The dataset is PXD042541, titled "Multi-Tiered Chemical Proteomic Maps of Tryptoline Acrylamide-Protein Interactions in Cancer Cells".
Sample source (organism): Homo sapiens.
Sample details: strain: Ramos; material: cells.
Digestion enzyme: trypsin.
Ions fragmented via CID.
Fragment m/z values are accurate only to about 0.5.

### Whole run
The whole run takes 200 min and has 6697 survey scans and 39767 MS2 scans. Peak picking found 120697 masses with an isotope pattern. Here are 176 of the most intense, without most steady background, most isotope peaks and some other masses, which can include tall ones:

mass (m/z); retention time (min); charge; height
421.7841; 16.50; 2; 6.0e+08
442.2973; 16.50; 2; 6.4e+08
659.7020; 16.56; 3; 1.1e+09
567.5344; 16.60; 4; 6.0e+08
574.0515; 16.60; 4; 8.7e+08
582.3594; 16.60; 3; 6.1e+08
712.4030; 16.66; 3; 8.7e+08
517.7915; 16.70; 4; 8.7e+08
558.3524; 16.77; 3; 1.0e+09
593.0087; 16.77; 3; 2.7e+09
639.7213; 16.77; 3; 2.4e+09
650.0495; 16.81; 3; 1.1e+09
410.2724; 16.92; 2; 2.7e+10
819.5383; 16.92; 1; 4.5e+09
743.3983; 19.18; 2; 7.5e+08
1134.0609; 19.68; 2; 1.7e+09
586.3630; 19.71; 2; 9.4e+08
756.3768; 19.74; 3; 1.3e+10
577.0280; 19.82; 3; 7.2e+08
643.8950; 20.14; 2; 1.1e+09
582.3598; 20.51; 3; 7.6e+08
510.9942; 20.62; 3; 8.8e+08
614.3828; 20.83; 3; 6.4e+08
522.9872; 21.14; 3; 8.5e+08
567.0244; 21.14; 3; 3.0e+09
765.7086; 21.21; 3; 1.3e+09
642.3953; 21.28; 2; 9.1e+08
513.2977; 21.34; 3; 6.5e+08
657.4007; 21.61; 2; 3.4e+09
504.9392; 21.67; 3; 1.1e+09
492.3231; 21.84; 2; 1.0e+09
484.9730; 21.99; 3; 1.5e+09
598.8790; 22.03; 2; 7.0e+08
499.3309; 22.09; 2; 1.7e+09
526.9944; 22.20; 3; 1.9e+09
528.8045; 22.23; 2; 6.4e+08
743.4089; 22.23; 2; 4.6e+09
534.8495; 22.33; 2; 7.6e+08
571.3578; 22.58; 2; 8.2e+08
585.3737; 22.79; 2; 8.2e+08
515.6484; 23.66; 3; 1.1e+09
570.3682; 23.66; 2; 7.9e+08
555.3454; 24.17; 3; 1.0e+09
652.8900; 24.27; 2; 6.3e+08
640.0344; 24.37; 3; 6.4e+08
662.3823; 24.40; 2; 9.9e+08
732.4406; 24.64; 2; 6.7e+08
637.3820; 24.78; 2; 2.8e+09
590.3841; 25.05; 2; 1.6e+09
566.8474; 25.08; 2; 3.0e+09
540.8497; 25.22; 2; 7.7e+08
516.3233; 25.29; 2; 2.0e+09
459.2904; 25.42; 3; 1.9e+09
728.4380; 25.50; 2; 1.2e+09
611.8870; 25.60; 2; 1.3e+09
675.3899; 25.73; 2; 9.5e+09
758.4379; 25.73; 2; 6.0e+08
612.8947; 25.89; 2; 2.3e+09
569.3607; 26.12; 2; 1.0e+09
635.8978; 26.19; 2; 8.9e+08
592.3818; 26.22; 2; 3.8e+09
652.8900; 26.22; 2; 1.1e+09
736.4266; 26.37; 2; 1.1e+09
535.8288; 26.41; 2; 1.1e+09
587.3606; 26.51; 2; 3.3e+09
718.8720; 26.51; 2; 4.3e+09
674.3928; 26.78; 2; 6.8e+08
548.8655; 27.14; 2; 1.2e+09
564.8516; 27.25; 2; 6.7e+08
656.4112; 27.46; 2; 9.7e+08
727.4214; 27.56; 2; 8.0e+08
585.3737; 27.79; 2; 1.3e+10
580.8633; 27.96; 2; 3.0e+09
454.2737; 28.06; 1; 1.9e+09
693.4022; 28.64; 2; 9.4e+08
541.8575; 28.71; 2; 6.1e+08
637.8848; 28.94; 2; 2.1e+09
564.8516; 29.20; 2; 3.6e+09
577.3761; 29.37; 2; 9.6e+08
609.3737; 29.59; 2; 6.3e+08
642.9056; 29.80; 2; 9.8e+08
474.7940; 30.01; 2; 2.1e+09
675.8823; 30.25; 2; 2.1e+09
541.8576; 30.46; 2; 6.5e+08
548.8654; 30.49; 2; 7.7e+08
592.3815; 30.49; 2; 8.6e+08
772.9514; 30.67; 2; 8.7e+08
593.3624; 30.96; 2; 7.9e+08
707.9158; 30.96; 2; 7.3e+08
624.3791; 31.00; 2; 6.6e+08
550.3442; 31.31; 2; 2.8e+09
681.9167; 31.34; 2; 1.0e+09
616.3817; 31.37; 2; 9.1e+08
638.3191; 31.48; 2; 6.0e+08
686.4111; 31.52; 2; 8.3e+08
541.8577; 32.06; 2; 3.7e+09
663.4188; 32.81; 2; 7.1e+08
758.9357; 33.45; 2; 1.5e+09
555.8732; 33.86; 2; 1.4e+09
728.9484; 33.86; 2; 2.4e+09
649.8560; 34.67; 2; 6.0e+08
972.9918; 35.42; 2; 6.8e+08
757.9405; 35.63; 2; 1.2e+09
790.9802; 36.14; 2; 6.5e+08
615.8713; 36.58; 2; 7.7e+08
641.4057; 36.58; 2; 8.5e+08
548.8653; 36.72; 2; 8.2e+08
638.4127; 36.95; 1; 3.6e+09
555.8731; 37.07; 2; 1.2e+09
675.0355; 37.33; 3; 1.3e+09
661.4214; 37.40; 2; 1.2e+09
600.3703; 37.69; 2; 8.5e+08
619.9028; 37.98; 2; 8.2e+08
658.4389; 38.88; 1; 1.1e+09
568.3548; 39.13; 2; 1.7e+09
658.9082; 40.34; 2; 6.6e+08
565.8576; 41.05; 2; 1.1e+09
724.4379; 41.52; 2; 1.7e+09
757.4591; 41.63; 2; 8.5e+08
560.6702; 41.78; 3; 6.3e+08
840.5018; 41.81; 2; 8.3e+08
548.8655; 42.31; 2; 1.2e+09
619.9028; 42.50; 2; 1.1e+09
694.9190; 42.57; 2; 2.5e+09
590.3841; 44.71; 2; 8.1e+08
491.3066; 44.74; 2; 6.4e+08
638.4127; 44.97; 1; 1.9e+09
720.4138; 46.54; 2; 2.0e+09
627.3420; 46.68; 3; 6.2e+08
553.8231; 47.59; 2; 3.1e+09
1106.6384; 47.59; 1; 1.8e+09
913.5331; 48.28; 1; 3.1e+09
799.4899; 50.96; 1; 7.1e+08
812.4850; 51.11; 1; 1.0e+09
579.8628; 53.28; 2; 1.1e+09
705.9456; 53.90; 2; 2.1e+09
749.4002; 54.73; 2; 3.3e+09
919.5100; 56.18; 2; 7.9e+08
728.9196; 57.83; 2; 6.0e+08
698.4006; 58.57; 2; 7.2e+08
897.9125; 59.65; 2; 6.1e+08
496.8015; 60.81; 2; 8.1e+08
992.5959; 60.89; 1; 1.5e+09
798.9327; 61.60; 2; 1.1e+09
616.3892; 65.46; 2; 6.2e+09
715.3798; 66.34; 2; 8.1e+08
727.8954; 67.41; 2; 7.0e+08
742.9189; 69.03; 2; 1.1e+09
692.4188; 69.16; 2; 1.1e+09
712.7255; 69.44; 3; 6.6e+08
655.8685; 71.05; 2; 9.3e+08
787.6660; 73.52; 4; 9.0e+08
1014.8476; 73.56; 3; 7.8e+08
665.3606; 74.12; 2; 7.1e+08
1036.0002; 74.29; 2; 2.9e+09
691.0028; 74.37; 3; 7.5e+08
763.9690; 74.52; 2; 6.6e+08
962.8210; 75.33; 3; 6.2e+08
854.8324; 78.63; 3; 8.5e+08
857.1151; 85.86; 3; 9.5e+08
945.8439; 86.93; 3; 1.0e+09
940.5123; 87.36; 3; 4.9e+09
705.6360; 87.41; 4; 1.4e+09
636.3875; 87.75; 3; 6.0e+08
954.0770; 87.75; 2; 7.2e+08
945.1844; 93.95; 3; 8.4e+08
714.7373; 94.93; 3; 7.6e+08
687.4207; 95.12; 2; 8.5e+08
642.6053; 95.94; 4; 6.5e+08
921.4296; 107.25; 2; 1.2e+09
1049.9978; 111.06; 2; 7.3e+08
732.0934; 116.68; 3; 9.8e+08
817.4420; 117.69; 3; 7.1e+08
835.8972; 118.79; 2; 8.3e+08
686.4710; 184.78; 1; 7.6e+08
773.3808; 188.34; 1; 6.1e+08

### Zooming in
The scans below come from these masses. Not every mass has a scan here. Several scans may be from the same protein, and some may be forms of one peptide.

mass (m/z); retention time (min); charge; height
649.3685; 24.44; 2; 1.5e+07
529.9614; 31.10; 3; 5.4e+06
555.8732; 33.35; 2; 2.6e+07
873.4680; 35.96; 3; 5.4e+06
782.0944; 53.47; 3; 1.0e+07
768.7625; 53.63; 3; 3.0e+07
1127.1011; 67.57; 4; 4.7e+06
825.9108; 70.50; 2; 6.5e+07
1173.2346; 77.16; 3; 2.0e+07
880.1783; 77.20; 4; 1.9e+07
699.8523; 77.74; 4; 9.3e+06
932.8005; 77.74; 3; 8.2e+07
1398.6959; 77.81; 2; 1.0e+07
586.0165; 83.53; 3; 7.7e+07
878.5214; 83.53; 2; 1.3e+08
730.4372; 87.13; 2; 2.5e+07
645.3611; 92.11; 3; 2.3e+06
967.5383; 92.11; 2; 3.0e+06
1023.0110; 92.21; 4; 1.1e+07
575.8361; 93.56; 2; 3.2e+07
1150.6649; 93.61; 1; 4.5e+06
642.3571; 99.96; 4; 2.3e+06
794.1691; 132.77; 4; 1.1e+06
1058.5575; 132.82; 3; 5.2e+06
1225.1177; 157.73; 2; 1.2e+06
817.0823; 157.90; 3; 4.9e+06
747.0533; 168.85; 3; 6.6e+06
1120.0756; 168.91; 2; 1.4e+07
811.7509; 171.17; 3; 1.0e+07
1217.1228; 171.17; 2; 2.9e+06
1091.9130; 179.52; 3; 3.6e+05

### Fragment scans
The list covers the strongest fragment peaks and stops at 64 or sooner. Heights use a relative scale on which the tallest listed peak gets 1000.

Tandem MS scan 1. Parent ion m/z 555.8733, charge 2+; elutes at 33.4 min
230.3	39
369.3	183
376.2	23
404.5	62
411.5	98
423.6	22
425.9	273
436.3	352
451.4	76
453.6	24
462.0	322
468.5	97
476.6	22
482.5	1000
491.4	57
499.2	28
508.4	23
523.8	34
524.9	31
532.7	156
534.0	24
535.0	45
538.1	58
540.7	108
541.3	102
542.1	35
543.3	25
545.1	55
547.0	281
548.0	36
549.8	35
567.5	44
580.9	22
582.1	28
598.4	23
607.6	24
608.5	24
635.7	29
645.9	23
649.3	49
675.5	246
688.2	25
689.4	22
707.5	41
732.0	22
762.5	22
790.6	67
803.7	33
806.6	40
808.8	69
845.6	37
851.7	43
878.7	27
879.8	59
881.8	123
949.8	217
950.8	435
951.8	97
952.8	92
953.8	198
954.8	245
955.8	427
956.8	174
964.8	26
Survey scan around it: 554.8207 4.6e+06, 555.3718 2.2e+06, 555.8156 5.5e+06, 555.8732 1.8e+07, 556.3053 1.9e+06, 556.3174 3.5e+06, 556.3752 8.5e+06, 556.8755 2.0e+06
Likeliest peptide: not identified

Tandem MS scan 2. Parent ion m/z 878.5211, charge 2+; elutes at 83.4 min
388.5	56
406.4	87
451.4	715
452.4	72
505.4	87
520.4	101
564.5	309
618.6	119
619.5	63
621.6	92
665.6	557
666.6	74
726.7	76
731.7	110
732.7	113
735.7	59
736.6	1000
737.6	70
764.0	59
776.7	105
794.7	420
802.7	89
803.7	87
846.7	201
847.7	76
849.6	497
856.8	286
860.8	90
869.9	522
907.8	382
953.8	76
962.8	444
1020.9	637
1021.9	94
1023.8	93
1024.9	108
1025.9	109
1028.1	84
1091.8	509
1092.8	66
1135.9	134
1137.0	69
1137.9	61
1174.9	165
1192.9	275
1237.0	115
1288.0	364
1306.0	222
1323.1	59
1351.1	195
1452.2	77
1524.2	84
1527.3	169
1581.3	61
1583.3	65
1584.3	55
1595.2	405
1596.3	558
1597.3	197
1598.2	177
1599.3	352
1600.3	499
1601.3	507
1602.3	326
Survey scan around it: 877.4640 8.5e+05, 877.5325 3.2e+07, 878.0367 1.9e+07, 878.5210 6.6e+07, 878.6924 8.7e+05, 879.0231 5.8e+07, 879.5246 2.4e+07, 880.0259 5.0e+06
Likeliest peptide: (tmtpro)-TNTDILETLK(tmtpro) (very high)
Source protein: Myocyte-specific enhancer factor 2B (MEF2B, Q02080)
Fragment assignments:
| m/z | ion |
|---|---|
| 451.4 | y(1) |
| 564.5 | y(2) |
| 665.6 | y(3) |
| 794.7 | y(4) |
| 907.8 | y(5) |
| 1020.9 | y(6) |
| 1135.9 | y(7) |
| 1237.0 | y(8) |
| 1351.1 | y(9) |
| 406.4 | b(1) |
| 520.4 | b(2) |
| 621.6 | b(3) |
| 736.6 | b(4) |
| 849.6 | b(5) |
| 962.8 | b(6) |
| 1091.8 | b(7) |
| 1192.9 | b(8) |
| 1306.0 | b(9) |
| 776.7 | y(4)-H2O |
| 1174.9 | b(8)-H2O |
| 1288.0 | b(9)-H2O |
| 869.9 | prec-H2O 2+ |
| 452.4 | y(1) M+1 |
| 666.6 | y(3) M+1 |
| 737.6 | b(4) M+1 |
| 1021.9 | y(6) M+1 |
| 1092.8 | b(7) M+1 |
| 1137.0 | y(7) M+1 |

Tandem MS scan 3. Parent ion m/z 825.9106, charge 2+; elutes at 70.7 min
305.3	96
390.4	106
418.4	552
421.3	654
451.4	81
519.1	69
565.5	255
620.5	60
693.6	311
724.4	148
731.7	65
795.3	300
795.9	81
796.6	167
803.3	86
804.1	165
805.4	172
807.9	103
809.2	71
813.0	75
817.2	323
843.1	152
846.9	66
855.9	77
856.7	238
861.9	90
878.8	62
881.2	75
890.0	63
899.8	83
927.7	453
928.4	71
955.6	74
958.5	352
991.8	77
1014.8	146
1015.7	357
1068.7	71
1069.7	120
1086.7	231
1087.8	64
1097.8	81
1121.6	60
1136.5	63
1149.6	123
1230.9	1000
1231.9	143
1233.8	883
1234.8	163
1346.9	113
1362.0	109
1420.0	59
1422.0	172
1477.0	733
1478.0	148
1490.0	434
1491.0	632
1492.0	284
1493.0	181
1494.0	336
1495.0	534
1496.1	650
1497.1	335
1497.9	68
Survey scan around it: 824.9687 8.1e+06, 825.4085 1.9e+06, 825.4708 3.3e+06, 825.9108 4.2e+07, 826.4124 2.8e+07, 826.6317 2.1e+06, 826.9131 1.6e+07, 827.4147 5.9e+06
Likeliest peptide: (tmtpro)-LFQYASTDMDR (very high)
Source protein: Myocyte-specific enhancer factor 2B (MEF2B, Q02080)
Fragment assignments:
| m/z | ion |
|---|---|
| 421.3 | y(3) |
| 724.4 | y(6) |
| 795.3 | y(7) |
| 958.5 | y(8) |
| 1086.7 | y(9) |
| 1233.8 | y(10) |
| 418.4 | b(1) |
| 565.5 | b(2) |
| 693.6 | b(3) |
| 856.7 | b(4) |
| 927.7 | b(5) |
| 1014.8 | b(6) |
| 1230.9 | b(8) |
| 1362.0 | b(9) |
| 1477.0 | b(10) |
| 620.5 | y(5)-NH3 |
| 1068.7 | y(9)-H2O |
| 1069.7 | y(9)-NH3 |
| 1097.8 | b(7)-H2O |
| 390.4 | a(1) |
| 817.2 | prec-H2O 2+ |
| 1231.9 | b(8) M+1 |
| 1234.8 | y(10) M+1 |
| 1478.0 | b(10) M+1 |

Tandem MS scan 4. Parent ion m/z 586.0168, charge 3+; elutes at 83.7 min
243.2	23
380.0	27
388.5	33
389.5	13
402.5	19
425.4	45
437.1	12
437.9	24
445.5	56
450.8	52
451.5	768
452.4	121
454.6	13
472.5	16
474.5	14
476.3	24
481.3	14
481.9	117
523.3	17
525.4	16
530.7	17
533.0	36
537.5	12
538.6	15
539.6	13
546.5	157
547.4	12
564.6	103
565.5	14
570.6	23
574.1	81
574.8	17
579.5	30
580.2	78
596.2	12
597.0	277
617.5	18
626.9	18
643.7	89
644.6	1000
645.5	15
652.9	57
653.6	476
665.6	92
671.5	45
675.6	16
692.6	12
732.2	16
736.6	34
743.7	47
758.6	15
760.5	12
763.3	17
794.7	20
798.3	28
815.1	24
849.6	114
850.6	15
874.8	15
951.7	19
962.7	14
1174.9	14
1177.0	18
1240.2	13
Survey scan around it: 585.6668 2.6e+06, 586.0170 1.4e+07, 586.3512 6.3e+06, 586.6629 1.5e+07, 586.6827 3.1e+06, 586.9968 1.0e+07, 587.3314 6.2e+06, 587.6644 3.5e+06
The same neutral mass as scan 2, in a different charge state and at about the same time. Recurring here: that scan's b(4), b(5), b(6), y(1), y(2) and y(3).
Likeliest peptide: (tmtpro)-TNTDILETLK(tmtpro) (very high)
Source protein: Myocyte-specific enhancer factor 2B (MEF2B, Q02080)
Fragment assignments:
| m/z | ion |
|---|---|
| 451.5 | y(1) |
| 564.6 | y(2) |
| 665.6 | y(3) |
| 736.6 | b(4) |
| 849.6 | b(5) |
| 425.4 | b(5) 2+ |
| 962.7 | b(6) |
| 481.9 | b(6) 2+ |
| 597.0 | b(8) 2+ |
| 653.6 | b(9) 2+ |
| 445.5 | y(5)-H2O 2+ |
| 644.6 | b(9)-H2O 2+ |
| 546.5 | b(7) 2+ or y(2)-H2O |
| 580.2 | prec-H2O 3+ |
| 452.4 | y(1) M+1 |
| 565.5 | y(2) M+1 |
| 850.6 | b(5) M+1 |

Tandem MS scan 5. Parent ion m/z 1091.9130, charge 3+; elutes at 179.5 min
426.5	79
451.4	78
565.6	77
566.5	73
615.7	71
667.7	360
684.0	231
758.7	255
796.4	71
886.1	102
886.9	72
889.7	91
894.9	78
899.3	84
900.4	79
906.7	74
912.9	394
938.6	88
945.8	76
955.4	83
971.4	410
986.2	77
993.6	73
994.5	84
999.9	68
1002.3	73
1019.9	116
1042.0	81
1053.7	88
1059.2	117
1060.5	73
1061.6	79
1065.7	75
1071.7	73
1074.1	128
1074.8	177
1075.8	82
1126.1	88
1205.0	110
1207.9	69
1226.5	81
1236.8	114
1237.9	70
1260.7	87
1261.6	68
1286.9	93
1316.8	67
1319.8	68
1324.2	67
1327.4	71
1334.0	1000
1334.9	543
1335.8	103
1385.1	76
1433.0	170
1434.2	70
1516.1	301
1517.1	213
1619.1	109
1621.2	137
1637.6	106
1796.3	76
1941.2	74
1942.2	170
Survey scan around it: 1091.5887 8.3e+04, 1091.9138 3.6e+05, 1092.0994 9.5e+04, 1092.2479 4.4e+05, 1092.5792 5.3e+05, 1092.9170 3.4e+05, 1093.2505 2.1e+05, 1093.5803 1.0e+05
Likeliest peptide: (tmtpro)-IPLFMLMSFMPASAVPPFSC(cam)GVISTLR (high)
Source protein: Condensin-2 complex subunit G2 (NCAPG2, Q86XI2)
Fragment assignments:
| m/z | ion |
|---|---|
| 1236.8 | y(11) |
| 1334.0 | y(12) |
| 667.7 | y(12) 2+ |
| 1433.0 | y(13) |
| 796.4 | y(15) 2+ |
| 945.8 | y(18) 2+ |
| 906.7 | b(5) |
| 1237.9 | b(8) |
| 1385.1 | b(9) |
| 1516.1 | b(10) |
| 886.1 | b(13) 2+ |
| 1941.2 | b(15) |
| 971.4 | b(15) 2+ |
| 1316.8 | y(12)-NH3 |
| 1053.7 | y(20)-H2O 2+ |
| 912.9 | b(14)-H2O 2+ |
| 1059.2 | b(17)-H2O 2+ |
| 1019.9 | b(6) or b(16) 2+ |
| 1334.9 | y(12) M+1 |
| 1517.1 | b(10) M+1 |

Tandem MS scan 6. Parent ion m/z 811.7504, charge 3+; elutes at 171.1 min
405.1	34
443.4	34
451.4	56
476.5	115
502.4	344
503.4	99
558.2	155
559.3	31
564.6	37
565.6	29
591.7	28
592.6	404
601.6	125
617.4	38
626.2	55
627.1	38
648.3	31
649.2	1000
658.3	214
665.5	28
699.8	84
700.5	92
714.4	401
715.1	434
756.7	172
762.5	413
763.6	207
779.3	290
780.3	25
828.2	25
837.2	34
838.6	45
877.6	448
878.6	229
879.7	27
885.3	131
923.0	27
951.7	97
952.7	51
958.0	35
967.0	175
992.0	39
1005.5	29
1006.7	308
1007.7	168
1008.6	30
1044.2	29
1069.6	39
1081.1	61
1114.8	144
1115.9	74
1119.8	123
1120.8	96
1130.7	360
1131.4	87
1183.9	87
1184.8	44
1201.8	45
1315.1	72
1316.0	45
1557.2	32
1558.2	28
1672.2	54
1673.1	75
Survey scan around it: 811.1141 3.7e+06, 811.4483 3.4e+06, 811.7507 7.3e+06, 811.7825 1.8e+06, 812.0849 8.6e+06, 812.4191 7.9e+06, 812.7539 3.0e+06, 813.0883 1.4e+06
Likeliest peptide: (tmtpro)-QFEELYSLLEDPYPMVR (very high)
Source protein: Condensin-2 complex subunit G2 (NCAPG2, Q86XI2)
Fragment assignments:
| m/z | ion |
|---|---|
| 502.4 | y(4) |
| 665.5 | y(5) |
| 762.5 | y(6) |
| 877.6 | y(7) |
| 1006.7 | y(8) |
| 1119.8 | y(9) |
| 838.6 | b(4) |
| 951.7 | b(5) |
| 476.5 | b(5) 2+ |
| 1114.8 | b(6) |
| 1201.8 | b(7) |
| 601.6 | b(7) 2+ |
| 658.3 | b(8) 2+ |
| 714.4 | b(9) 2+ |
| 779.3 | b(10) 2+ |
| 885.3 | b(12) 2+ |
| 967.0 | b(13) 2+ |
| 1183.9 | b(7)-H2O |
| 649.2 | b(8)-H2O 2+ |
| 503.4 | y(4) M+1 |
| 763.6 | y(6) M+1 |
| 878.6 | y(7) M+1 |
| 952.7 | b(5) M+1 |
| 1007.7 | y(8) M+1 |
| 1115.9 | b(6) M+1 |
| 1120.8 | y(9) M+1 |

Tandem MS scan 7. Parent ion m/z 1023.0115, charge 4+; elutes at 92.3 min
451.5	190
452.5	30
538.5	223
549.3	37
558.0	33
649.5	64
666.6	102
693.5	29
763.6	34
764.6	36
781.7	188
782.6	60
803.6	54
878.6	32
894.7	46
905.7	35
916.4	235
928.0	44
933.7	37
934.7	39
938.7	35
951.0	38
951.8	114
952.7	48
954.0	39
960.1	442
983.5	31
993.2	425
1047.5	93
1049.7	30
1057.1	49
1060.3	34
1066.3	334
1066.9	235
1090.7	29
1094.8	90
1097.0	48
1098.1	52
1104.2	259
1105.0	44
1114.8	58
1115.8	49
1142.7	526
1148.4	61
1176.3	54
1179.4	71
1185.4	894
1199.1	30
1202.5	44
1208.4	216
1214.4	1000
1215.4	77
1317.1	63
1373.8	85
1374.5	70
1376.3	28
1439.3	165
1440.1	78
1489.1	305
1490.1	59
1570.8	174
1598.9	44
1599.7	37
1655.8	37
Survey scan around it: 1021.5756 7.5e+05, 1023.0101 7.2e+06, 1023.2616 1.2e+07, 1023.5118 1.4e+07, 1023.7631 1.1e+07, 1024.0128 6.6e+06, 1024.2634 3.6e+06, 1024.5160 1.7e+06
Likeliest peptide: YGPQYGHPPPPPPPPEYGPHADSPVLMVYGLDQSK(tmtpro) (high)
Source protein: Heterogeneous nuclear ribonucleoprotein L (HNRNPL, P14866)
Fragment assignments:
| m/z | ion |
|---|---|
| 451.5 | y(1) |
| 538.5 | y(2) |
| 666.6 | y(3) |
| 781.7 | y(4) |
| 894.7 | y(5) |
| 951.8 | y(6) |
| 1114.8 | y(7) |
| 558.0 | y(7) 2+ |
| 803.6 | b(7) |
| 1094.8 | b(10) |
| 1066.3 | b(30) 3+ |
| 763.6 | y(4)-H2O |
| 764.6 | y(4)-NH3 |
| 933.7 | y(6)-H2O |
| 1440.1 | y(10)-H2O |
| 452.5 | y(1) M+1 |
| 782.6 | y(4) M+1 |
| 952.7 | y(6) M+1 |
| 1115.8 | y(7) M+1 |

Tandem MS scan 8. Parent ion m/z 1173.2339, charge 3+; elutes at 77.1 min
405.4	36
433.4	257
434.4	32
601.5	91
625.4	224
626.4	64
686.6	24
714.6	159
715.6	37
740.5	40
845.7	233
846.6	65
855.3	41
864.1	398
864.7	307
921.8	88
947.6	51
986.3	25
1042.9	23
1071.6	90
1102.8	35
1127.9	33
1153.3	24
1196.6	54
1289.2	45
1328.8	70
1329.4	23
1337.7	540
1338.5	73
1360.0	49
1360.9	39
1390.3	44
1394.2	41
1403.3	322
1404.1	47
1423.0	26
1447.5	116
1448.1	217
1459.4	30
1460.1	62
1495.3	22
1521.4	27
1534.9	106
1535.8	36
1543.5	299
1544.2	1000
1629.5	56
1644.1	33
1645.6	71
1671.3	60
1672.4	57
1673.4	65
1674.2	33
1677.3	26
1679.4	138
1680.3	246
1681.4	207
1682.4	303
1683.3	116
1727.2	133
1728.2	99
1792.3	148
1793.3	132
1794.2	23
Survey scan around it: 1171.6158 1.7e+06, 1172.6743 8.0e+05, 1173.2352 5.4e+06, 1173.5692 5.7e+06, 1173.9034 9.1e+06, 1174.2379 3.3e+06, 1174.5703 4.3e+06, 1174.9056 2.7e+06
Likeliest peptide: (tmtpro)-QPAIMPGQSYGLEDGSC(cam)SYK(tmtpro)DFSESR (very high)
Source protein: Heterogeneous nuclear ribonucleoprotein L (HNRNPL, P14866)
Fragment assignments:
| m/z | ion |
|---|---|
| 625.4 | y(5) |
| 740.5 | y(6) |
| 1423.0 | y(9) |
| 1727.2 | y(12) |
| 864.1 | y(12) 2+ |
| 921.8 | y(13) 2+ |
| 986.3 | y(14) 2+ |
| 1042.9 | y(15) 2+ |
| 1459.4 | y(23) 2+ |
| 1543.5 | y(25) 2+ |
| 433.4 | b(1) |
| 601.5 | b(3) |
| 714.6 | b(4) |
| 845.7 | b(5) |
| 1127.9 | b(8) |
| 1792.3 | b(14) |
| 1447.5 | b(21) 2+ |
| 405.4 | a(1) |
| 686.6 | a(4) |
| 434.4 | b(1) M+1 |
| 626.4 | y(5) M+1 |
| 715.6 | b(4) M+1 |
| 846.6 | b(5) M+1 |
| 1728.2 | y(12) M+1 |
| 1793.3 | b(14) M+1 |

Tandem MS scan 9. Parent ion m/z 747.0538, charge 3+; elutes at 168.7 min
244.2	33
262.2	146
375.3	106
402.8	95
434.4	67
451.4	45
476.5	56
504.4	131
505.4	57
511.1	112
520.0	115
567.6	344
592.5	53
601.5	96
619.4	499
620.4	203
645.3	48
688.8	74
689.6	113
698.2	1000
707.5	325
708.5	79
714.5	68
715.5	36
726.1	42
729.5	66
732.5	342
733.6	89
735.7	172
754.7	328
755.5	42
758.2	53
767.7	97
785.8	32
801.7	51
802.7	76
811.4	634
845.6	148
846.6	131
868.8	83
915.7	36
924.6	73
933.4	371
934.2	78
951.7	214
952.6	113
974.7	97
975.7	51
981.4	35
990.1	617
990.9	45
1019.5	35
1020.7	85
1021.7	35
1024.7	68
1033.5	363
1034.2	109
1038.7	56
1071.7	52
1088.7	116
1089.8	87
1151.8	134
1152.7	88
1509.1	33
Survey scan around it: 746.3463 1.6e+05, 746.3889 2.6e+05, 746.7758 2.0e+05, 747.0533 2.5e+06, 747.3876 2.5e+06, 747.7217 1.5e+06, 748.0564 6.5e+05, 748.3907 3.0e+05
Likeliest peptide: (tmtpro)-EASDPFSLNELLDELSR (very high)
Source protein: Condensin-2 complex subunit G2 (NCAPG2, Q86XI2)
Fragment assignments:
| m/z | ion |
|---|---|
| 262.2 | y(2) |
| 375.3 | y(3) |
| 504.4 | y(4) |
| 619.4 | y(5) |
| 732.5 | y(6) |
| 845.6 | y(7) |
| 974.7 | y(8) |
| 1088.7 | y(9) |
| 434.4 | b(1) |
| 707.5 | b(4) |
| 402.8 | b(5) 2+ |
| 951.7 | b(6) |
| 1038.7 | b(7) |
| 520.0 | b(7) 2+ |
| 1151.8 | b(8) |
| 698.2 | b(10) 2+ |
| 754.7 | b(11) 2+ |
| 811.4 | b(12) 2+ |
| 868.8 | b(13) 2+ |
| 933.4 | b(14) 2+ |
| 1033.5 | b(16) 2+ |
| 714.5 | y(6)-H2O |
| 1071.7 | y(9)-NH3 |
| 758.2 | y(13)-H2O 2+ |
| 1020.7 | b(7)-H2O |
| 567.6 | b(8)-H2O 2+ |
| 601.5 | y(10) 2+ or y(5)-H2O |
| 620.4 | y(5) M+1 |
| 708.5 | b(4) M+1 |
| 733.6 | y(6) M+1 |
| 952.6 | b(6) M+1 |
| 975.7 | y(8) M+1 |
| 1021.7 | b(7)-H2O M+1 |
| 1089.8 | y(9) M+1 |
| 1152.7 | b(8) M+1 |

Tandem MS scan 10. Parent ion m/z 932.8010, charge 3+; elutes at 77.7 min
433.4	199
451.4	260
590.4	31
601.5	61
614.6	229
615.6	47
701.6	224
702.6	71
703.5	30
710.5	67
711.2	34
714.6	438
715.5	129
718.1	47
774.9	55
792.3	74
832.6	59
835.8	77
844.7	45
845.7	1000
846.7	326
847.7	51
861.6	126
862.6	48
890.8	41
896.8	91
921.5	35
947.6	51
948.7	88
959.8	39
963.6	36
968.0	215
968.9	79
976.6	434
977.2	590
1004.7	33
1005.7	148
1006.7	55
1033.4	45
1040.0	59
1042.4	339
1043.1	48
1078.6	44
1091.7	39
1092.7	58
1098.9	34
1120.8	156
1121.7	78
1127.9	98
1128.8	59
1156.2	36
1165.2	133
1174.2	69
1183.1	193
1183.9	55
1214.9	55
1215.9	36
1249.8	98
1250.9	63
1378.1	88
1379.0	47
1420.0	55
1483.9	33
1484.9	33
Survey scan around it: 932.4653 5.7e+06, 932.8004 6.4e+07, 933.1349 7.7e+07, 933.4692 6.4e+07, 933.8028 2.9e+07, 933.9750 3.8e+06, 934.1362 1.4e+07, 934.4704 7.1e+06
Relative to scan 8, this peptide measures about 721.30 Da lighter. Shared peaks include that scan's b(3), b(4), b(5) and b(8). Moved by the same mass, divided by the ion's charge: that scan's y(9) to 701.6 (y(3) here), y(12) to 1005.7 (y(6) here), y(23) 2+ to 1098.9 (y(17) 2+ here).
Likeliest peptide: (tmtpro)-QPAIMPGQSYGLEDGSC(cam)SYK(tmtpro) (very high)
Source protein: Heterogeneous nuclear ribonucleoprotein L (HNRNPL, P14866)
Fragment assignments:
| m/z | ion |
|---|---|
| 451.4 | y(1) |
| 614.6 | y(2) |
| 701.6 | y(3) |
| 861.6 | y(4) |
| 948.7 | y(5) |
| 1005.7 | y(6) |
| 1120.8 | y(7) |
| 1249.8 | y(8) |
| 710.5 | y(10) 2+ |
| 792.3 | y(11) 2+ |
| 835.8 | y(12) 2+ |
| 976.6 | y(15) 2+ |
| 1042.4 | y(16) 2+ |
| 1098.9 | y(17) 2+ |
| 601.5 | b(3) |
| 714.6 | b(4) |
| 845.7 | b(5) |
| 1127.9 | b(8) |
| 1214.9 | b(9) |
| 1378.1 | b(10) |
| 718.1 | b(11) 2+ |
| 896.8 | b(14) 2+ |
| 844.7 | y(4)-NH3 |
| 959.8 | b(16)-H2O 2+ |
| 433.4 | b(1) or y(1)-H2O |
| 615.6 | y(2) M+1 |
| 702.6 | y(3) M+1 |
| 715.5 | b(4) M+1 |
| 846.7 | b(5) M+1 |
| 862.6 | y(4) M+1 |
| 1006.7 | y(6) M+1 |
| 1121.7 | y(7) M+1 |
| 1128.8 | b(8) M+1 |
| 1215.9 | b(9) M+1 |
| 1250.9 | y(8) M+1 |
| 1379.0 | b(10) M+1 |

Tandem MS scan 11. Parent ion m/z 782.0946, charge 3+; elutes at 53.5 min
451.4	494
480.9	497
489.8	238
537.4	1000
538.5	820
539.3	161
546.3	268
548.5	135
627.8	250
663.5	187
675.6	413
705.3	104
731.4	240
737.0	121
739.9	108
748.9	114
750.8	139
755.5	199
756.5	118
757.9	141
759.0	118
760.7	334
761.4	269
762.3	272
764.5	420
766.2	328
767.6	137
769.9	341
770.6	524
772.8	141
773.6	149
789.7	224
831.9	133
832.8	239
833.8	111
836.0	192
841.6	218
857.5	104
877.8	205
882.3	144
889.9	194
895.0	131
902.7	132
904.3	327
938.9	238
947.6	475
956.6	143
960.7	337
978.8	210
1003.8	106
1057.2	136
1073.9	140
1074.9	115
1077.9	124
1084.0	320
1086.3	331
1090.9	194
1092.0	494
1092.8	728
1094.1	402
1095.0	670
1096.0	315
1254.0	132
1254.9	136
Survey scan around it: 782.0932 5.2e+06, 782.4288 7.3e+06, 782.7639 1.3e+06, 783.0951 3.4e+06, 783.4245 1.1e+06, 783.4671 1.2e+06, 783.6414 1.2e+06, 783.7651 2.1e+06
Likeliest peptide: (tmtpro)-ENDTITIYSTINHSK(tmtpro) (very high)
Source protein: SLAM family member 6 (SLAMF6, Q96DU3)
Fragment assignments:
| m/z | ion |
|---|---|
| 451.4 | y(1) |
| 538.5 | y(2) |
| 675.6 | y(3) |
| 789.7 | y(4) |
| 902.7 | y(5) |
| 1003.8 | y(6) |
| 1090.9 | y(7) |
| 841.6 | y(12) 2+ |
| 548.5 | b(2) |
| 663.5 | b(3) |
| 764.5 | b(4) |
| 1254.9 | b(8) |
| 904.3 | b(13) 2+ |
| 947.6 | b(14) 2+ |
| 546.3 | b(7) 2+ or y(7) 2+ |
| 539.3 | y(2) M+1 |

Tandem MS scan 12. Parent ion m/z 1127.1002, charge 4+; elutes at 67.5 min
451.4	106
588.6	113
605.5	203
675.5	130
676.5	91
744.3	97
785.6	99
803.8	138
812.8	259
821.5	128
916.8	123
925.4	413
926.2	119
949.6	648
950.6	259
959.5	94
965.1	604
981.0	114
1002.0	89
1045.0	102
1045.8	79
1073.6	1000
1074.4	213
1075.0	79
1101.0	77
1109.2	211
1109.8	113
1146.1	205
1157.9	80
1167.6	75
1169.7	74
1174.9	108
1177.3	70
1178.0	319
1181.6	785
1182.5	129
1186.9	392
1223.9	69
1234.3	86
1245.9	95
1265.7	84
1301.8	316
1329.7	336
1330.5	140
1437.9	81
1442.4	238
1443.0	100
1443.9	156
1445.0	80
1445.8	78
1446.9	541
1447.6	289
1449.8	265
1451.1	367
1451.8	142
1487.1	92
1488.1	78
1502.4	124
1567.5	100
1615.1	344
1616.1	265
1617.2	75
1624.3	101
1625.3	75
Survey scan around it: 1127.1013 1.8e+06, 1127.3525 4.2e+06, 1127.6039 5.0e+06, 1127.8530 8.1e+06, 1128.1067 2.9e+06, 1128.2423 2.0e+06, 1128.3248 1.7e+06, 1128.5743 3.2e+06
Likeliest peptide: (tmtpro)-GQDSEQPQAQLQPEAQLHAPAQPQPQLQLQLQSHK(tmtpro) (very high)
Source protein: Bromodomain adjacent to zinc finger domain protein 2A (BAZ2A, Q9UIF9)
Fragment assignments:
| m/z | ion |
|---|---|
| 451.4 | y(1) |
| 588.6 | y(2) |
| 675.5 | y(3) |
| 916.8 | y(5) |
| 1045.0 | y(6) |
| 1157.9 | y(7) |
| 1624.3 | y(11) |
| 812.8 | y(11) 2+ |
| 925.4 | y(13) 2+ |
| 1073.6 | y(16) 2+ |
| 1177.3 | y(18) 2+ |
| 605.5 | b(3) |
| 821.5 | b(5) |
| 949.6 | b(6) |
| 1174.9 | b(8) |
| 1245.9 | b(9) |
| 1487.1 | b(11) |
| 1615.1 | b(12) |
| 1181.6 | b(19) 2+ |
| 785.6 | y(4)-H2O or y(18) 3+ |
| 950.6 | b(6) M+1 |
| 1045.8 | y(6) M+1 |
| 1488.1 | b(11) M+1 |
| 1616.1 | b(12) M+1 |
| 1625.3 | y(11) M+1 |

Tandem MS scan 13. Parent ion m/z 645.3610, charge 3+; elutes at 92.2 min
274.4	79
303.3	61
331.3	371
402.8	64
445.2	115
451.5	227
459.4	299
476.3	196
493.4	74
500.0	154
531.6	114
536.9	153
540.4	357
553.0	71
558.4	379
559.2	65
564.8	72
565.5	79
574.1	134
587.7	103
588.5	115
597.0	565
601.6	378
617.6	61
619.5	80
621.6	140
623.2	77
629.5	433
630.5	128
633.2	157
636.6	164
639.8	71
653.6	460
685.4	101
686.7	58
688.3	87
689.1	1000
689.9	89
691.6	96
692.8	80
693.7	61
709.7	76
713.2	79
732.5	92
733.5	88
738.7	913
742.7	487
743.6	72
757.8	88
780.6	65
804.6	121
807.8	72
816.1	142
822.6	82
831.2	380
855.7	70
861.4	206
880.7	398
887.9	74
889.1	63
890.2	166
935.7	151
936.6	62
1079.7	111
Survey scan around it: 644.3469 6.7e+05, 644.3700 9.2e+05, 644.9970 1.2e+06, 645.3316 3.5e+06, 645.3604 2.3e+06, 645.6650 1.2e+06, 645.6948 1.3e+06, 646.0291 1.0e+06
Likeliest peptide: (tmtpro)-WTTEEQLLAVQGVR (very high)
Source protein: REST corepressor 3 (RCOR3, Q9P2K3)
Fragment assignments:
| m/z | ion |
|---|---|
| 274.4 | y(2) |
| 331.3 | y(3) |
| 459.4 | y(4) |
| 558.4 | y(5) |
| 629.5 | y(6) |
| 742.7 | y(7) |
| 855.7 | y(8) |
| 621.6 | y(11) 2+ |
| 822.6 | b(4) |
| 1079.7 | b(6) |
| 597.0 | b(7) 2+ |
| 653.6 | b(8) 2+ |
| 689.1 | b(9) 2+ |
| 738.7 | b(10) 2+ |
| 831.2 | b(12) 2+ |
| 880.7 | b(13) 2+ |
| 540.4 | y(5)-H2O |
| 804.6 | b(4)-H2O |
| 630.5 | y(6) M+1 |
| 743.6 | y(7) M+1 |

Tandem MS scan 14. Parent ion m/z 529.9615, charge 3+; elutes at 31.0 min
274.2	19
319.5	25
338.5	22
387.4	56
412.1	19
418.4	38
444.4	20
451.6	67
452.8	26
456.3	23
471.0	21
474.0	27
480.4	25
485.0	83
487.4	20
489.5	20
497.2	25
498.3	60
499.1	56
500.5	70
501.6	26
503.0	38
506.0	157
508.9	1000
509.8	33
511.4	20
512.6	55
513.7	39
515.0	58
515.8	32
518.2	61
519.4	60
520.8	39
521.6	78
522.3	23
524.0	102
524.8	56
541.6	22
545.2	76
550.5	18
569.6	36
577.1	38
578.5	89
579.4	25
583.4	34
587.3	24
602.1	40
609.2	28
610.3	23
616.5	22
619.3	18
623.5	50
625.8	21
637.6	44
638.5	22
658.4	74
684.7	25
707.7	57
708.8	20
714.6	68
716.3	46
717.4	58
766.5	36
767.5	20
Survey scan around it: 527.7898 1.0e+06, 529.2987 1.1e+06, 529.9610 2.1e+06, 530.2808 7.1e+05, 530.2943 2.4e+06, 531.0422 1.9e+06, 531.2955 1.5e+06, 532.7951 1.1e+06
Likeliest peptide: (tmtpro)-IC(cam)PM(ox)EHILVR (very high)
Source protein: Condensin-2 complex subunit G2 (NCAPG2, Q86XI2)
Fragment assignments:
| m/z | ion |
|---|---|
| 387.4 | y(3) |
| 500.5 | y(4) |
| 637.6 | y(5) |
| 766.5 | y(6) |
| 506.0 | y(8) 2+ |
| 418.4 | b(1) |
| 578.5 | b(2) |
| 524.0 | prec-H2O 3+ |
| 501.6 | y(4) M+1 |
| 579.4 | b(2) M+1 |
| 638.5 | y(5) M+1 |
| 767.5 | y(6) M+1 |

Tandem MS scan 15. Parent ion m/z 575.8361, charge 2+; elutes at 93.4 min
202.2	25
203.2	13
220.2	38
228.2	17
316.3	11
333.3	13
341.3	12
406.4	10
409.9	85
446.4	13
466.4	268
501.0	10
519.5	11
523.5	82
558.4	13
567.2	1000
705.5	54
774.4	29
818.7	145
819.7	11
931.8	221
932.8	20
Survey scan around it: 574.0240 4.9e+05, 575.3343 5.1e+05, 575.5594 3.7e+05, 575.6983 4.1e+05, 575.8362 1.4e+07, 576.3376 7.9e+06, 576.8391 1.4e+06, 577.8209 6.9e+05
Likeliest peptide: (tmtpro)-TLGELLNS (very high)
Source protein: Condensin-2 complex subunit G2 (NCAPG2, Q86XI2)
Fragment assignments:
| m/z | ion |
|---|---|
| 220.2 | y(2) |
| 333.3 | y(3) |
| 406.4 | b(1) |
| 519.5 | b(2) |
| 705.5 | b(4) |
| 818.7 | b(5) |
| 931.8 | b(6) |
| 202.2 | y(2)-H2O |
| 567.2 | prec-H2O 2+ |
| 819.7 | b(5) M+1 |
| 932.8 | b(6) M+1 |

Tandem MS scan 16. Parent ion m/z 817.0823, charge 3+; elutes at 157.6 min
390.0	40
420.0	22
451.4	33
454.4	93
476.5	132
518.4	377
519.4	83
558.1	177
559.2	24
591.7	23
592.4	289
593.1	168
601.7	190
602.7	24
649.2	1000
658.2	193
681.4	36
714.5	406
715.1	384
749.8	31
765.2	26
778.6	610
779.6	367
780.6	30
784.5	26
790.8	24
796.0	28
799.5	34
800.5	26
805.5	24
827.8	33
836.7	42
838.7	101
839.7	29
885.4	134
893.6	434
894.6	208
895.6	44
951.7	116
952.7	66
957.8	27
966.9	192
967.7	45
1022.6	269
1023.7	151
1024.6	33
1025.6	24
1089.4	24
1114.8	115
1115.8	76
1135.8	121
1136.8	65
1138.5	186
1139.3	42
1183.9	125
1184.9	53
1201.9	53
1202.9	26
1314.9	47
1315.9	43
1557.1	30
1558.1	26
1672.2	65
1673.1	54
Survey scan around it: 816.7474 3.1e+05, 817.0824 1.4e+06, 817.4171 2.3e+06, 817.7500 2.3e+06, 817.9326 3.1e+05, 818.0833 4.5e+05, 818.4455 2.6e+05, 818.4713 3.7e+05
Relative to scan 6, the neutral mass is about 16.00 Da heavier. Shared peaks include scan 6's b(5) 2+, b(6), b(7), b(7) 2+, b(8) 2+, b(9) 2+, b(12) 2+ and b(13) 2+. Shifted by that mass: scan 6's y(4) to 518.4, y(5) to 681.4, y(6) to 778.6, y(7) to 893.6, y(8) to 1022.6.
Likeliest peptide: (tmtpro)-QFEELYSLLEDPYPM(ox)VR (very high)
Source protein: Condensin-2 complex subunit G2 (NCAPG2, Q86XI2)
Fragment assignments:
| m/z | ion |
|---|---|
| 518.4 | y(4) |
| 681.4 | y(5) |
| 778.6 | y(6) |
| 390.0 | y(6) 2+ |
| 893.6 | y(7) |
| 1022.6 | y(8) |
| 1135.8 | y(9) |
| 838.7 | b(4) |
| 951.7 | b(5) |
| 476.5 | b(5) 2+ |
| 1114.8 | b(6) |
| 558.1 | b(6) 2+ |
| 1201.9 | b(7) |
| 601.7 | b(7) 2+ |
| 1314.9 | b(8) |
| 658.2 | b(8) 2+ |
| 714.5 | b(9) 2+ |
| 1557.1 | b(10) |
| 1672.2 | b(11) |
| 836.7 | b(11) 2+ |
| 885.4 | b(12) 2+ |
| 966.9 | b(13) 2+ |
| 1138.5 | b(16) 2+ |
| 1183.9 | b(7)-H2O |
| 649.2 | b(8)-H2O 2+ |
| 827.8 | b(11)-H2O 2+ |
| 957.8 | b(13)-H2O 2+ |
| 519.4 | y(4) M+1 |
| 779.6 | y(6) M+1 |
| 839.7 | b(4) M+1 |
| 894.6 | y(7) M+1 |
| 952.7 | b(5) M+1 |
| 1023.7 | y(8) M+1 |
| 1115.8 | b(6) M+1 |
| 1136.8 | y(9) M+1 |
| 1202.9 | b(7) M+1 |
| 1315.9 | b(8) M+1 |
| 1558.1 | b(10) M+1 |
| 1673.1 | b(11) M+1 |

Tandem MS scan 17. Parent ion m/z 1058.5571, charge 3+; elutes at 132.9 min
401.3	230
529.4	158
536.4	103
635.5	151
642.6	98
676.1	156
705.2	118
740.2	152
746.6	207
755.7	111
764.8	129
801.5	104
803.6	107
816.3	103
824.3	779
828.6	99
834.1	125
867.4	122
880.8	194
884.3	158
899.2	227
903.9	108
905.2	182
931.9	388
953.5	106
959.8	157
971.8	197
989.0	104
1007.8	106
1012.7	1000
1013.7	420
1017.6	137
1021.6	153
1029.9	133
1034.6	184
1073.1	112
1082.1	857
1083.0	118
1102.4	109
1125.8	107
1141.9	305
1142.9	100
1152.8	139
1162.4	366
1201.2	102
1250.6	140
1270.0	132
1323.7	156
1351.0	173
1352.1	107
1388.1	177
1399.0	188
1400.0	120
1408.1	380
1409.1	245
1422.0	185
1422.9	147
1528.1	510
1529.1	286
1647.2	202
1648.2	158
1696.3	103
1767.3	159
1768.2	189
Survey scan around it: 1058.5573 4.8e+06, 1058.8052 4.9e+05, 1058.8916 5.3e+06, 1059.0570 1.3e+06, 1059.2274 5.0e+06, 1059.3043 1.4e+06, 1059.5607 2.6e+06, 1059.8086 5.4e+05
Likeliest peptide: (tmtpro)-GSSPLGPAGLGAEEPAAGPQLPSWLQPER (very high)
Source protein: Protein Mis18-beta (OIP5, O43482)
Fragment assignments:
| m/z | ion |
|---|---|
| 401.3 | y(3) |
| 529.4 | y(4) |
| 642.6 | y(5) |
| 828.6 | y(6) |
| 1012.7 | y(8) |
| 1125.8 | y(9) |
| 1351.0 | y(11) |
| 1408.1 | y(12) |
| 740.2 | y(13) 2+ |
| 1647.2 | y(15) |
| 824.3 | y(15) 2+ |
| 989.0 | y(18) 2+ |
| 1102.4 | y(21) 2+ |
| 536.4 | b(3) |
| 746.6 | b(5) |
| 803.6 | b(6) |
| 971.8 | b(8) |
| 1141.9 | b(10) |
| 1270.0 | b(12) |
| 1399.0 | b(13) |
| 1528.1 | b(14) |
| 764.8 | b(14) 2+ |
| 1696.3 | b(16) |
| 1767.3 | b(17) |
| 884.3 | b(17) 2+ |
| 1082.1 | b(21) 2+ |
| 755.7 | b(14)-H2O 2+ |
| 903.9 | b(18)-H2O 2+ |
| 1013.7 | y(8) M+1 |
| 1142.9 | b(10) M+1 |
| 1352.1 | y(11) M+1 |
| 1400.0 | b(13) M+1 |
| 1409.1 | y(12) M+1 |
| 1529.1 | b(14) M+1 |
| 1648.2 | y(15) M+1 |
| 1768.2 | b(17) M+1 |

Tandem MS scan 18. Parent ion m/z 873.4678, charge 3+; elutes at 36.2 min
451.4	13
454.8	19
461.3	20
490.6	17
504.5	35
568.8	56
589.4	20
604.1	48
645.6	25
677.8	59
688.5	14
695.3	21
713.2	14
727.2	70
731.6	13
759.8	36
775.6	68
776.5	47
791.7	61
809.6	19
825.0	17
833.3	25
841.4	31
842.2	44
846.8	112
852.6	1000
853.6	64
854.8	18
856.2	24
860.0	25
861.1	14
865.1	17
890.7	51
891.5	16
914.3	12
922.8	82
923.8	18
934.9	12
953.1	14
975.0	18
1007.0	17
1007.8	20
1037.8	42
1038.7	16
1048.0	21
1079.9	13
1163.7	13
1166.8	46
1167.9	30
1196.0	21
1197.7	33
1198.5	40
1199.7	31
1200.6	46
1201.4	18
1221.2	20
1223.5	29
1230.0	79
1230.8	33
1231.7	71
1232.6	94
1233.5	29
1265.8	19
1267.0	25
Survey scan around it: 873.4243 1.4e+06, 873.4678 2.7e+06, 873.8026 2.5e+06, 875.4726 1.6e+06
Likeliest peptide: (tmtpro)-K(tmtpro)NGVQAM(ox)VEFDSVQSAQR (very high)
Source protein: Heterogeneous nuclear ribonucleoprotein L (HNRNPL, P14866)
Fragment assignments:
| m/z | ion |
|---|---|
| 589.4 | y(5) |
| 775.6 | y(7) |
| 1037.8 | y(9) |
| 1166.8 | y(10) |
| 1007.8 | b(4) |
| 727.2 | b(8) 2+ |
| 791.7 | b(9) 2+ |
| 922.8 | b(11) 2+ |
| 1038.7 | y(9) M+1 |
| 1167.9 | y(10) M+1 |

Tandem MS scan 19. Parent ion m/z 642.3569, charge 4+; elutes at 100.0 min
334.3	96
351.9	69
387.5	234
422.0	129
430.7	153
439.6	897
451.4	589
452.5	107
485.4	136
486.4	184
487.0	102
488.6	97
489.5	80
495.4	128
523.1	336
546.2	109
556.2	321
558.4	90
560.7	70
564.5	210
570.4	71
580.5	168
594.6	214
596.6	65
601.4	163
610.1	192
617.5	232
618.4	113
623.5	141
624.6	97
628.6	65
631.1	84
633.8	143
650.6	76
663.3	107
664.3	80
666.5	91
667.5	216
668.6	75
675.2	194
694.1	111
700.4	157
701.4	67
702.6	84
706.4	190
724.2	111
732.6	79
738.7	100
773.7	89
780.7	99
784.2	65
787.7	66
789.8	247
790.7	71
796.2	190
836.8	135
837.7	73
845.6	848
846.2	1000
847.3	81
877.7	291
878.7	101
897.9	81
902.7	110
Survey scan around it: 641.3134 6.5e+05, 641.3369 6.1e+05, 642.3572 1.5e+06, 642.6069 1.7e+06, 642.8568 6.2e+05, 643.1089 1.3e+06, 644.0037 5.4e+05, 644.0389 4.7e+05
Likeliest peptide: (tmtpro)-AIVNASEMDIQNVPLSEK(tmtpro) (very high)
Source protein: Protein Mis18-beta (OIP5, O43482)
Fragment assignments:
| m/z | ion |
|---|---|
| 451.4 | y(1) |
| 580.5 | y(2) |
| 667.5 | y(3) |
| 877.7 | y(5) |
| 439.6 | y(5) 2+ |
| 724.2 | y(10) 2+ |
| 789.8 | y(11) 2+ |
| 897.9 | y(13) 2+ |
| 702.6 | b(4) |
| 773.7 | b(5) |
| 675.2 | b(10) 2+ |
| 796.2 | b(12) 2+ |
| 845.6 | b(13) 2+ |
| 650.6 | y(3)-NH3 |
| 570.4 | b(3)-H2O |
| 780.7 | y(4) or y(11)-H2O 2+ |
| 452.5 | y(1) M+1 |
| 668.6 | y(3) M+1 |
| 878.7 | y(5) M+1 |

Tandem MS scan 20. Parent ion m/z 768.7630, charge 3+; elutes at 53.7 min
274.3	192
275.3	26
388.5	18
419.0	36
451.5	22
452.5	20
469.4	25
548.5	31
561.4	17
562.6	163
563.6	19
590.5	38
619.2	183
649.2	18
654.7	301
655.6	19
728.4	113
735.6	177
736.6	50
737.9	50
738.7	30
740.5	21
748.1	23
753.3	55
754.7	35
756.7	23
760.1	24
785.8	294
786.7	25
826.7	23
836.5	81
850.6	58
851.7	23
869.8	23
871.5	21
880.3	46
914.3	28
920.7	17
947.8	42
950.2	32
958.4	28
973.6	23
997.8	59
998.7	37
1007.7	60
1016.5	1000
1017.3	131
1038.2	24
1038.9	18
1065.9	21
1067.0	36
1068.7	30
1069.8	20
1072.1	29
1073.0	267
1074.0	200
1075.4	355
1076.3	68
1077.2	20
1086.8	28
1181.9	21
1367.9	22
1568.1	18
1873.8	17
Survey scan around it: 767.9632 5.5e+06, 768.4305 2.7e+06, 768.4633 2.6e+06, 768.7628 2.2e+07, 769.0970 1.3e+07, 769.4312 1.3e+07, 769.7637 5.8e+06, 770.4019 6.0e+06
Likeliest peptide: (tmtpro)-K(tmtpro)VTGELAFDTSSADVR (very high)
Source protein: Condensin-2 complex subunit G2 (NCAPG2, Q86XI2)
Fragment assignments:
| m/z | ion |
|---|---|
| 274.3 | y(2) |
| 735.6 | y(7) |
| 850.6 | y(8) |
| 997.8 | y(9) |
| 1068.7 | y(10) |
| 1181.9 | y(11) |
| 1367.9 | y(13) |
| 737.9 | b(1) |
| 419.0 | b(2) 2+ |
| 469.4 | b(3) 2+ |
| 562.6 | b(5) 2+ |
| 619.2 | b(6) 2+ |
| 654.7 | b(7) 2+ |
| 728.4 | b(8) 2+ |
| 785.8 | b(9) 2+ |
| 836.5 | b(10) 2+ |
| 1016.5 | b(14) 2+ |
| 1065.9 | b(15) 2+ |
| 914.3 | b(12)-H2O 2+ |
| 736.6 | y(7) M+1 |
| 738.7 | b(1) M+1 |
| 851.7 | y(8) M+1 |
| 998.7 | y(9) M+1 |
| 1069.8 | y(10) M+1 |

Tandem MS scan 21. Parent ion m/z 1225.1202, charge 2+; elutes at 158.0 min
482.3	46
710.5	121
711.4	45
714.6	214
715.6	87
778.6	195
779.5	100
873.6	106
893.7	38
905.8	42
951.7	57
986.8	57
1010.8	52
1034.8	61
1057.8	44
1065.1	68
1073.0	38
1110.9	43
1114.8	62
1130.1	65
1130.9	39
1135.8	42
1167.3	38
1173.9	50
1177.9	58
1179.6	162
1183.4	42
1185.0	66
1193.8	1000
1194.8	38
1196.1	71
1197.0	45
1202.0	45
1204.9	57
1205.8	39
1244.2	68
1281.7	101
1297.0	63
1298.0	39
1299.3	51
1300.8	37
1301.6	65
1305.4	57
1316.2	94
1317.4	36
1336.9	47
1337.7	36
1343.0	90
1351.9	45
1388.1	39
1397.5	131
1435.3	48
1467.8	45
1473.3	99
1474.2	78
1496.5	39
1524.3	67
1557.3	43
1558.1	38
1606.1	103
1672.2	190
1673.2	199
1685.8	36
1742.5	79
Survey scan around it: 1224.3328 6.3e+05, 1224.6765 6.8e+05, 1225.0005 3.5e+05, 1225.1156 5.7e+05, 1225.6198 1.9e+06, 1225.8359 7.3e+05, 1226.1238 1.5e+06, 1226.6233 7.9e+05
Likeliest peptide: (tmtpro)-QFEELYSLLEDPYPM(ox)VR (high)
Source protein: Condensin-2 complex subunit G2 (NCAPG2, Q86XI2)
Fragment assignments:
| m/z | ion |
|---|---|
| 778.6 | y(6) |
| 951.7 | b(5) |
| 779.5 | y(6) M+1 |

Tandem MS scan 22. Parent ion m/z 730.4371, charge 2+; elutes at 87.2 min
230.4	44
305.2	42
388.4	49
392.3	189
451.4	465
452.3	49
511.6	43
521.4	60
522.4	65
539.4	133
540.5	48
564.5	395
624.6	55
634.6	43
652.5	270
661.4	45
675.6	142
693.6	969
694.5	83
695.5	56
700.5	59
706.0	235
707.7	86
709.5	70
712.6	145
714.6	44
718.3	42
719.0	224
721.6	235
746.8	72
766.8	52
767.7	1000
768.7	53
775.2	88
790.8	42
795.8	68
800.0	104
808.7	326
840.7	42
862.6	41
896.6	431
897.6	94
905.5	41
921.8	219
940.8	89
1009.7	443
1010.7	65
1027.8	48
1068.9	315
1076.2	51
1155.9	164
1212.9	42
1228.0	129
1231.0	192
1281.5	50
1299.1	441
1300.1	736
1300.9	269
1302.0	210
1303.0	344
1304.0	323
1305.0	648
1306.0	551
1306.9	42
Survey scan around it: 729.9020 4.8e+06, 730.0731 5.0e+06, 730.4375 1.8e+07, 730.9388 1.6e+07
Likeliest peptide: (tmtpro)-SFLDELK(tmtpro) (very high)
Source protein: Condensin-2 complex subunit G2 (NCAPG2, Q86XI2)
Fragment assignments:
| m/z | ion |
|---|---|
| 451.4 | y(1) |
| 564.5 | y(2) |
| 693.6 | y(3) |
| 808.7 | y(4) |
| 921.8 | y(5) |
| 1068.9 | y(6) |
| 392.3 | b(1) |
| 539.4 | b(2) |
| 652.5 | b(3) |
| 767.7 | b(4) |
| 896.6 | b(5) |
| 1009.7 | b(6) |
| 675.6 | y(3)-H2O |
| 521.4 | b(2)-H2O |
| 522.4 | b(2)-NH3 |
| 634.6 | b(3)-H2O |
| 511.6 | a(2) |
| 624.6 | a(3) |
| 721.6 | prec-H2O 2+ |
| 452.3 | y(1) M+1 |
| 540.5 | b(2) M+1 |
| 694.5 | y(3) M+1 |
| 768.7 | b(4) M+1 |
| 897.6 | b(5) M+1 |
| 1010.7 | b(6) M+1 |

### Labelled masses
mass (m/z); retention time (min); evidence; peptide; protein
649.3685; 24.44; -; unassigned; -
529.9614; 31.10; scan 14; (tmtpro)-IC(cam)PM(ox)EHILVR; NCAPG2
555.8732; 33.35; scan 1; unassigned; -
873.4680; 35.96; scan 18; (tmtpro)-K(tmtpro)NGVQAM(ox)VEFDSVQSAQR; HNRNPL
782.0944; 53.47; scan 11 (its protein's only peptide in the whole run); (tmtpro)-ENDTITIYSTINHSK(tmtpro); SLAMF6 (rests on one peptide)
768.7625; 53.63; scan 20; (tmtpro)-K(tmtpro)VTGELAFDTSSADVR; NCAPG2
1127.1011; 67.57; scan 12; (tmtpro)-GQDSEQPQAQLQPEAQLHAPAQPQPQLQLQLQSHK(tmtpro); BAZ2A
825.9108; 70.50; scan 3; (tmtpro)-LFQYASTDMDR; MEF2B
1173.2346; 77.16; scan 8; (tmtpro)-QPAIMPGQSYGLEDGSC(cam)SYK(tmtpro)DFSESR; HNRNPL
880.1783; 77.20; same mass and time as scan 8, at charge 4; (tmtpro)-QPAIMPGQSYGLEDGSC(cam)SYK(tmtpro)DFSESR; HNRNPL
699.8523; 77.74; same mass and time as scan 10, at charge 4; (tmtpro)-QPAIMPGQSYGLEDGSC(cam)SYK(tmtpro); HNRNPL
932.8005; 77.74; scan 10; (tmtpro)-QPAIMPGQSYGLEDGSC(cam)SYK(tmtpro); HNRNPL
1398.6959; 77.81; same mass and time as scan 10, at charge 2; (tmtpro)-QPAIMPGQSYGLEDGSC(cam)SYK(tmtpro); HNRNPL
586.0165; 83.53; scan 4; (tmtpro)-TNTDILETLK(tmtpro); MEF2B
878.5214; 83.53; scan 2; (tmtpro)-TNTDILETLK(tmtpro); MEF2B
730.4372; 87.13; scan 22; (tmtpro)-SFLDELK(tmtpro); NCAPG2
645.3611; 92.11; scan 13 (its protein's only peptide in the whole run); (tmtpro)-WTTEEQLLAVQGVR; RCOR3 (rests on one peptide)
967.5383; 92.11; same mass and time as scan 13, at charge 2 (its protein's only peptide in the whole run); (tmtpro)-WTTEEQLLAVQGVR; RCOR3 (rests on one peptide)
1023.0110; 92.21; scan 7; YGPQYGHPPPPPPPPEYGPHADSPVLMVYGLDQSK(tmtpro); HNRNPL
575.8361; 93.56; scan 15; (tmtpro)-TLGELLNS; NCAPG2
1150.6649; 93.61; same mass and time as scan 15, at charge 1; (tmtpro)-TLGELLNS; NCAPG2
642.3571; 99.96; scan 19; (tmtpro)-AIVNASEMDIQNVPLSEK(tmtpro); OIP5
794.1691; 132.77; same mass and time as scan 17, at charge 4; (tmtpro)-GSSPLGPAGLGAEEPAAGPQLPSWLQPER; OIP5
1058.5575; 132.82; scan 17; (tmtpro)-GSSPLGPAGLGAEEPAAGPQLPSWLQPER; OIP5
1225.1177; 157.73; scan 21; (tmtpro)-QFEELYSLLEDPYPM(ox)VR; NCAPG2
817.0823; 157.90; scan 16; (tmtpro)-QFEELYSLLEDPYPM(ox)VR; NCAPG2
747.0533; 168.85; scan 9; (tmtpro)-EASDPFSLNELLDELSR; NCAPG2
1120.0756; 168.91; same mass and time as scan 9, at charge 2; (tmtpro)-EASDPFSLNELLDELSR; NCAPG2
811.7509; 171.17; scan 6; (tmtpro)-QFEELYSLLEDPYPMVR; NCAPG2
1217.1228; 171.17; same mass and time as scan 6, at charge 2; (tmtpro)-QFEELYSLLEDPYPMVR; NCAPG2
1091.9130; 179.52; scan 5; (tmtpro)-IPLFMLMSFMPASAVPPFSC(cam)GVISTLR; NCAPG2

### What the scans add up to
- Scans 2, 3 and 4: 2 peptides of Myocyte-specific enhancer factor 2B (MEF2B, Q02080). These scans cover residues 54-64 and 80-89 of its 365 residues.
- Scans 5, 6, 9, 14, 15, 16, 20, 21 and 22: 7 peptides of Condensin-2 complex subunit G2 (NCAPG2, Q86XI2). These scans cover residues 28-44, 377-393, 422-437, 497-506, 669-695, 1061-1067 and 1136-1143 of its 1143 residues.
- Scans 7, 8, 10 and 18: 4 peptides of Heterogeneous nuclear ribonucleoprotein L (HNRNPL, P14866). These scans cover residues 229-246, 359-393 and 456-481 of its 589 residues.
- Scans 17 and 19: 2 peptides of Protein Mis18-beta (OIP5, O43482). These scans cover residues 46-74 and 178-195 of its 229 residues.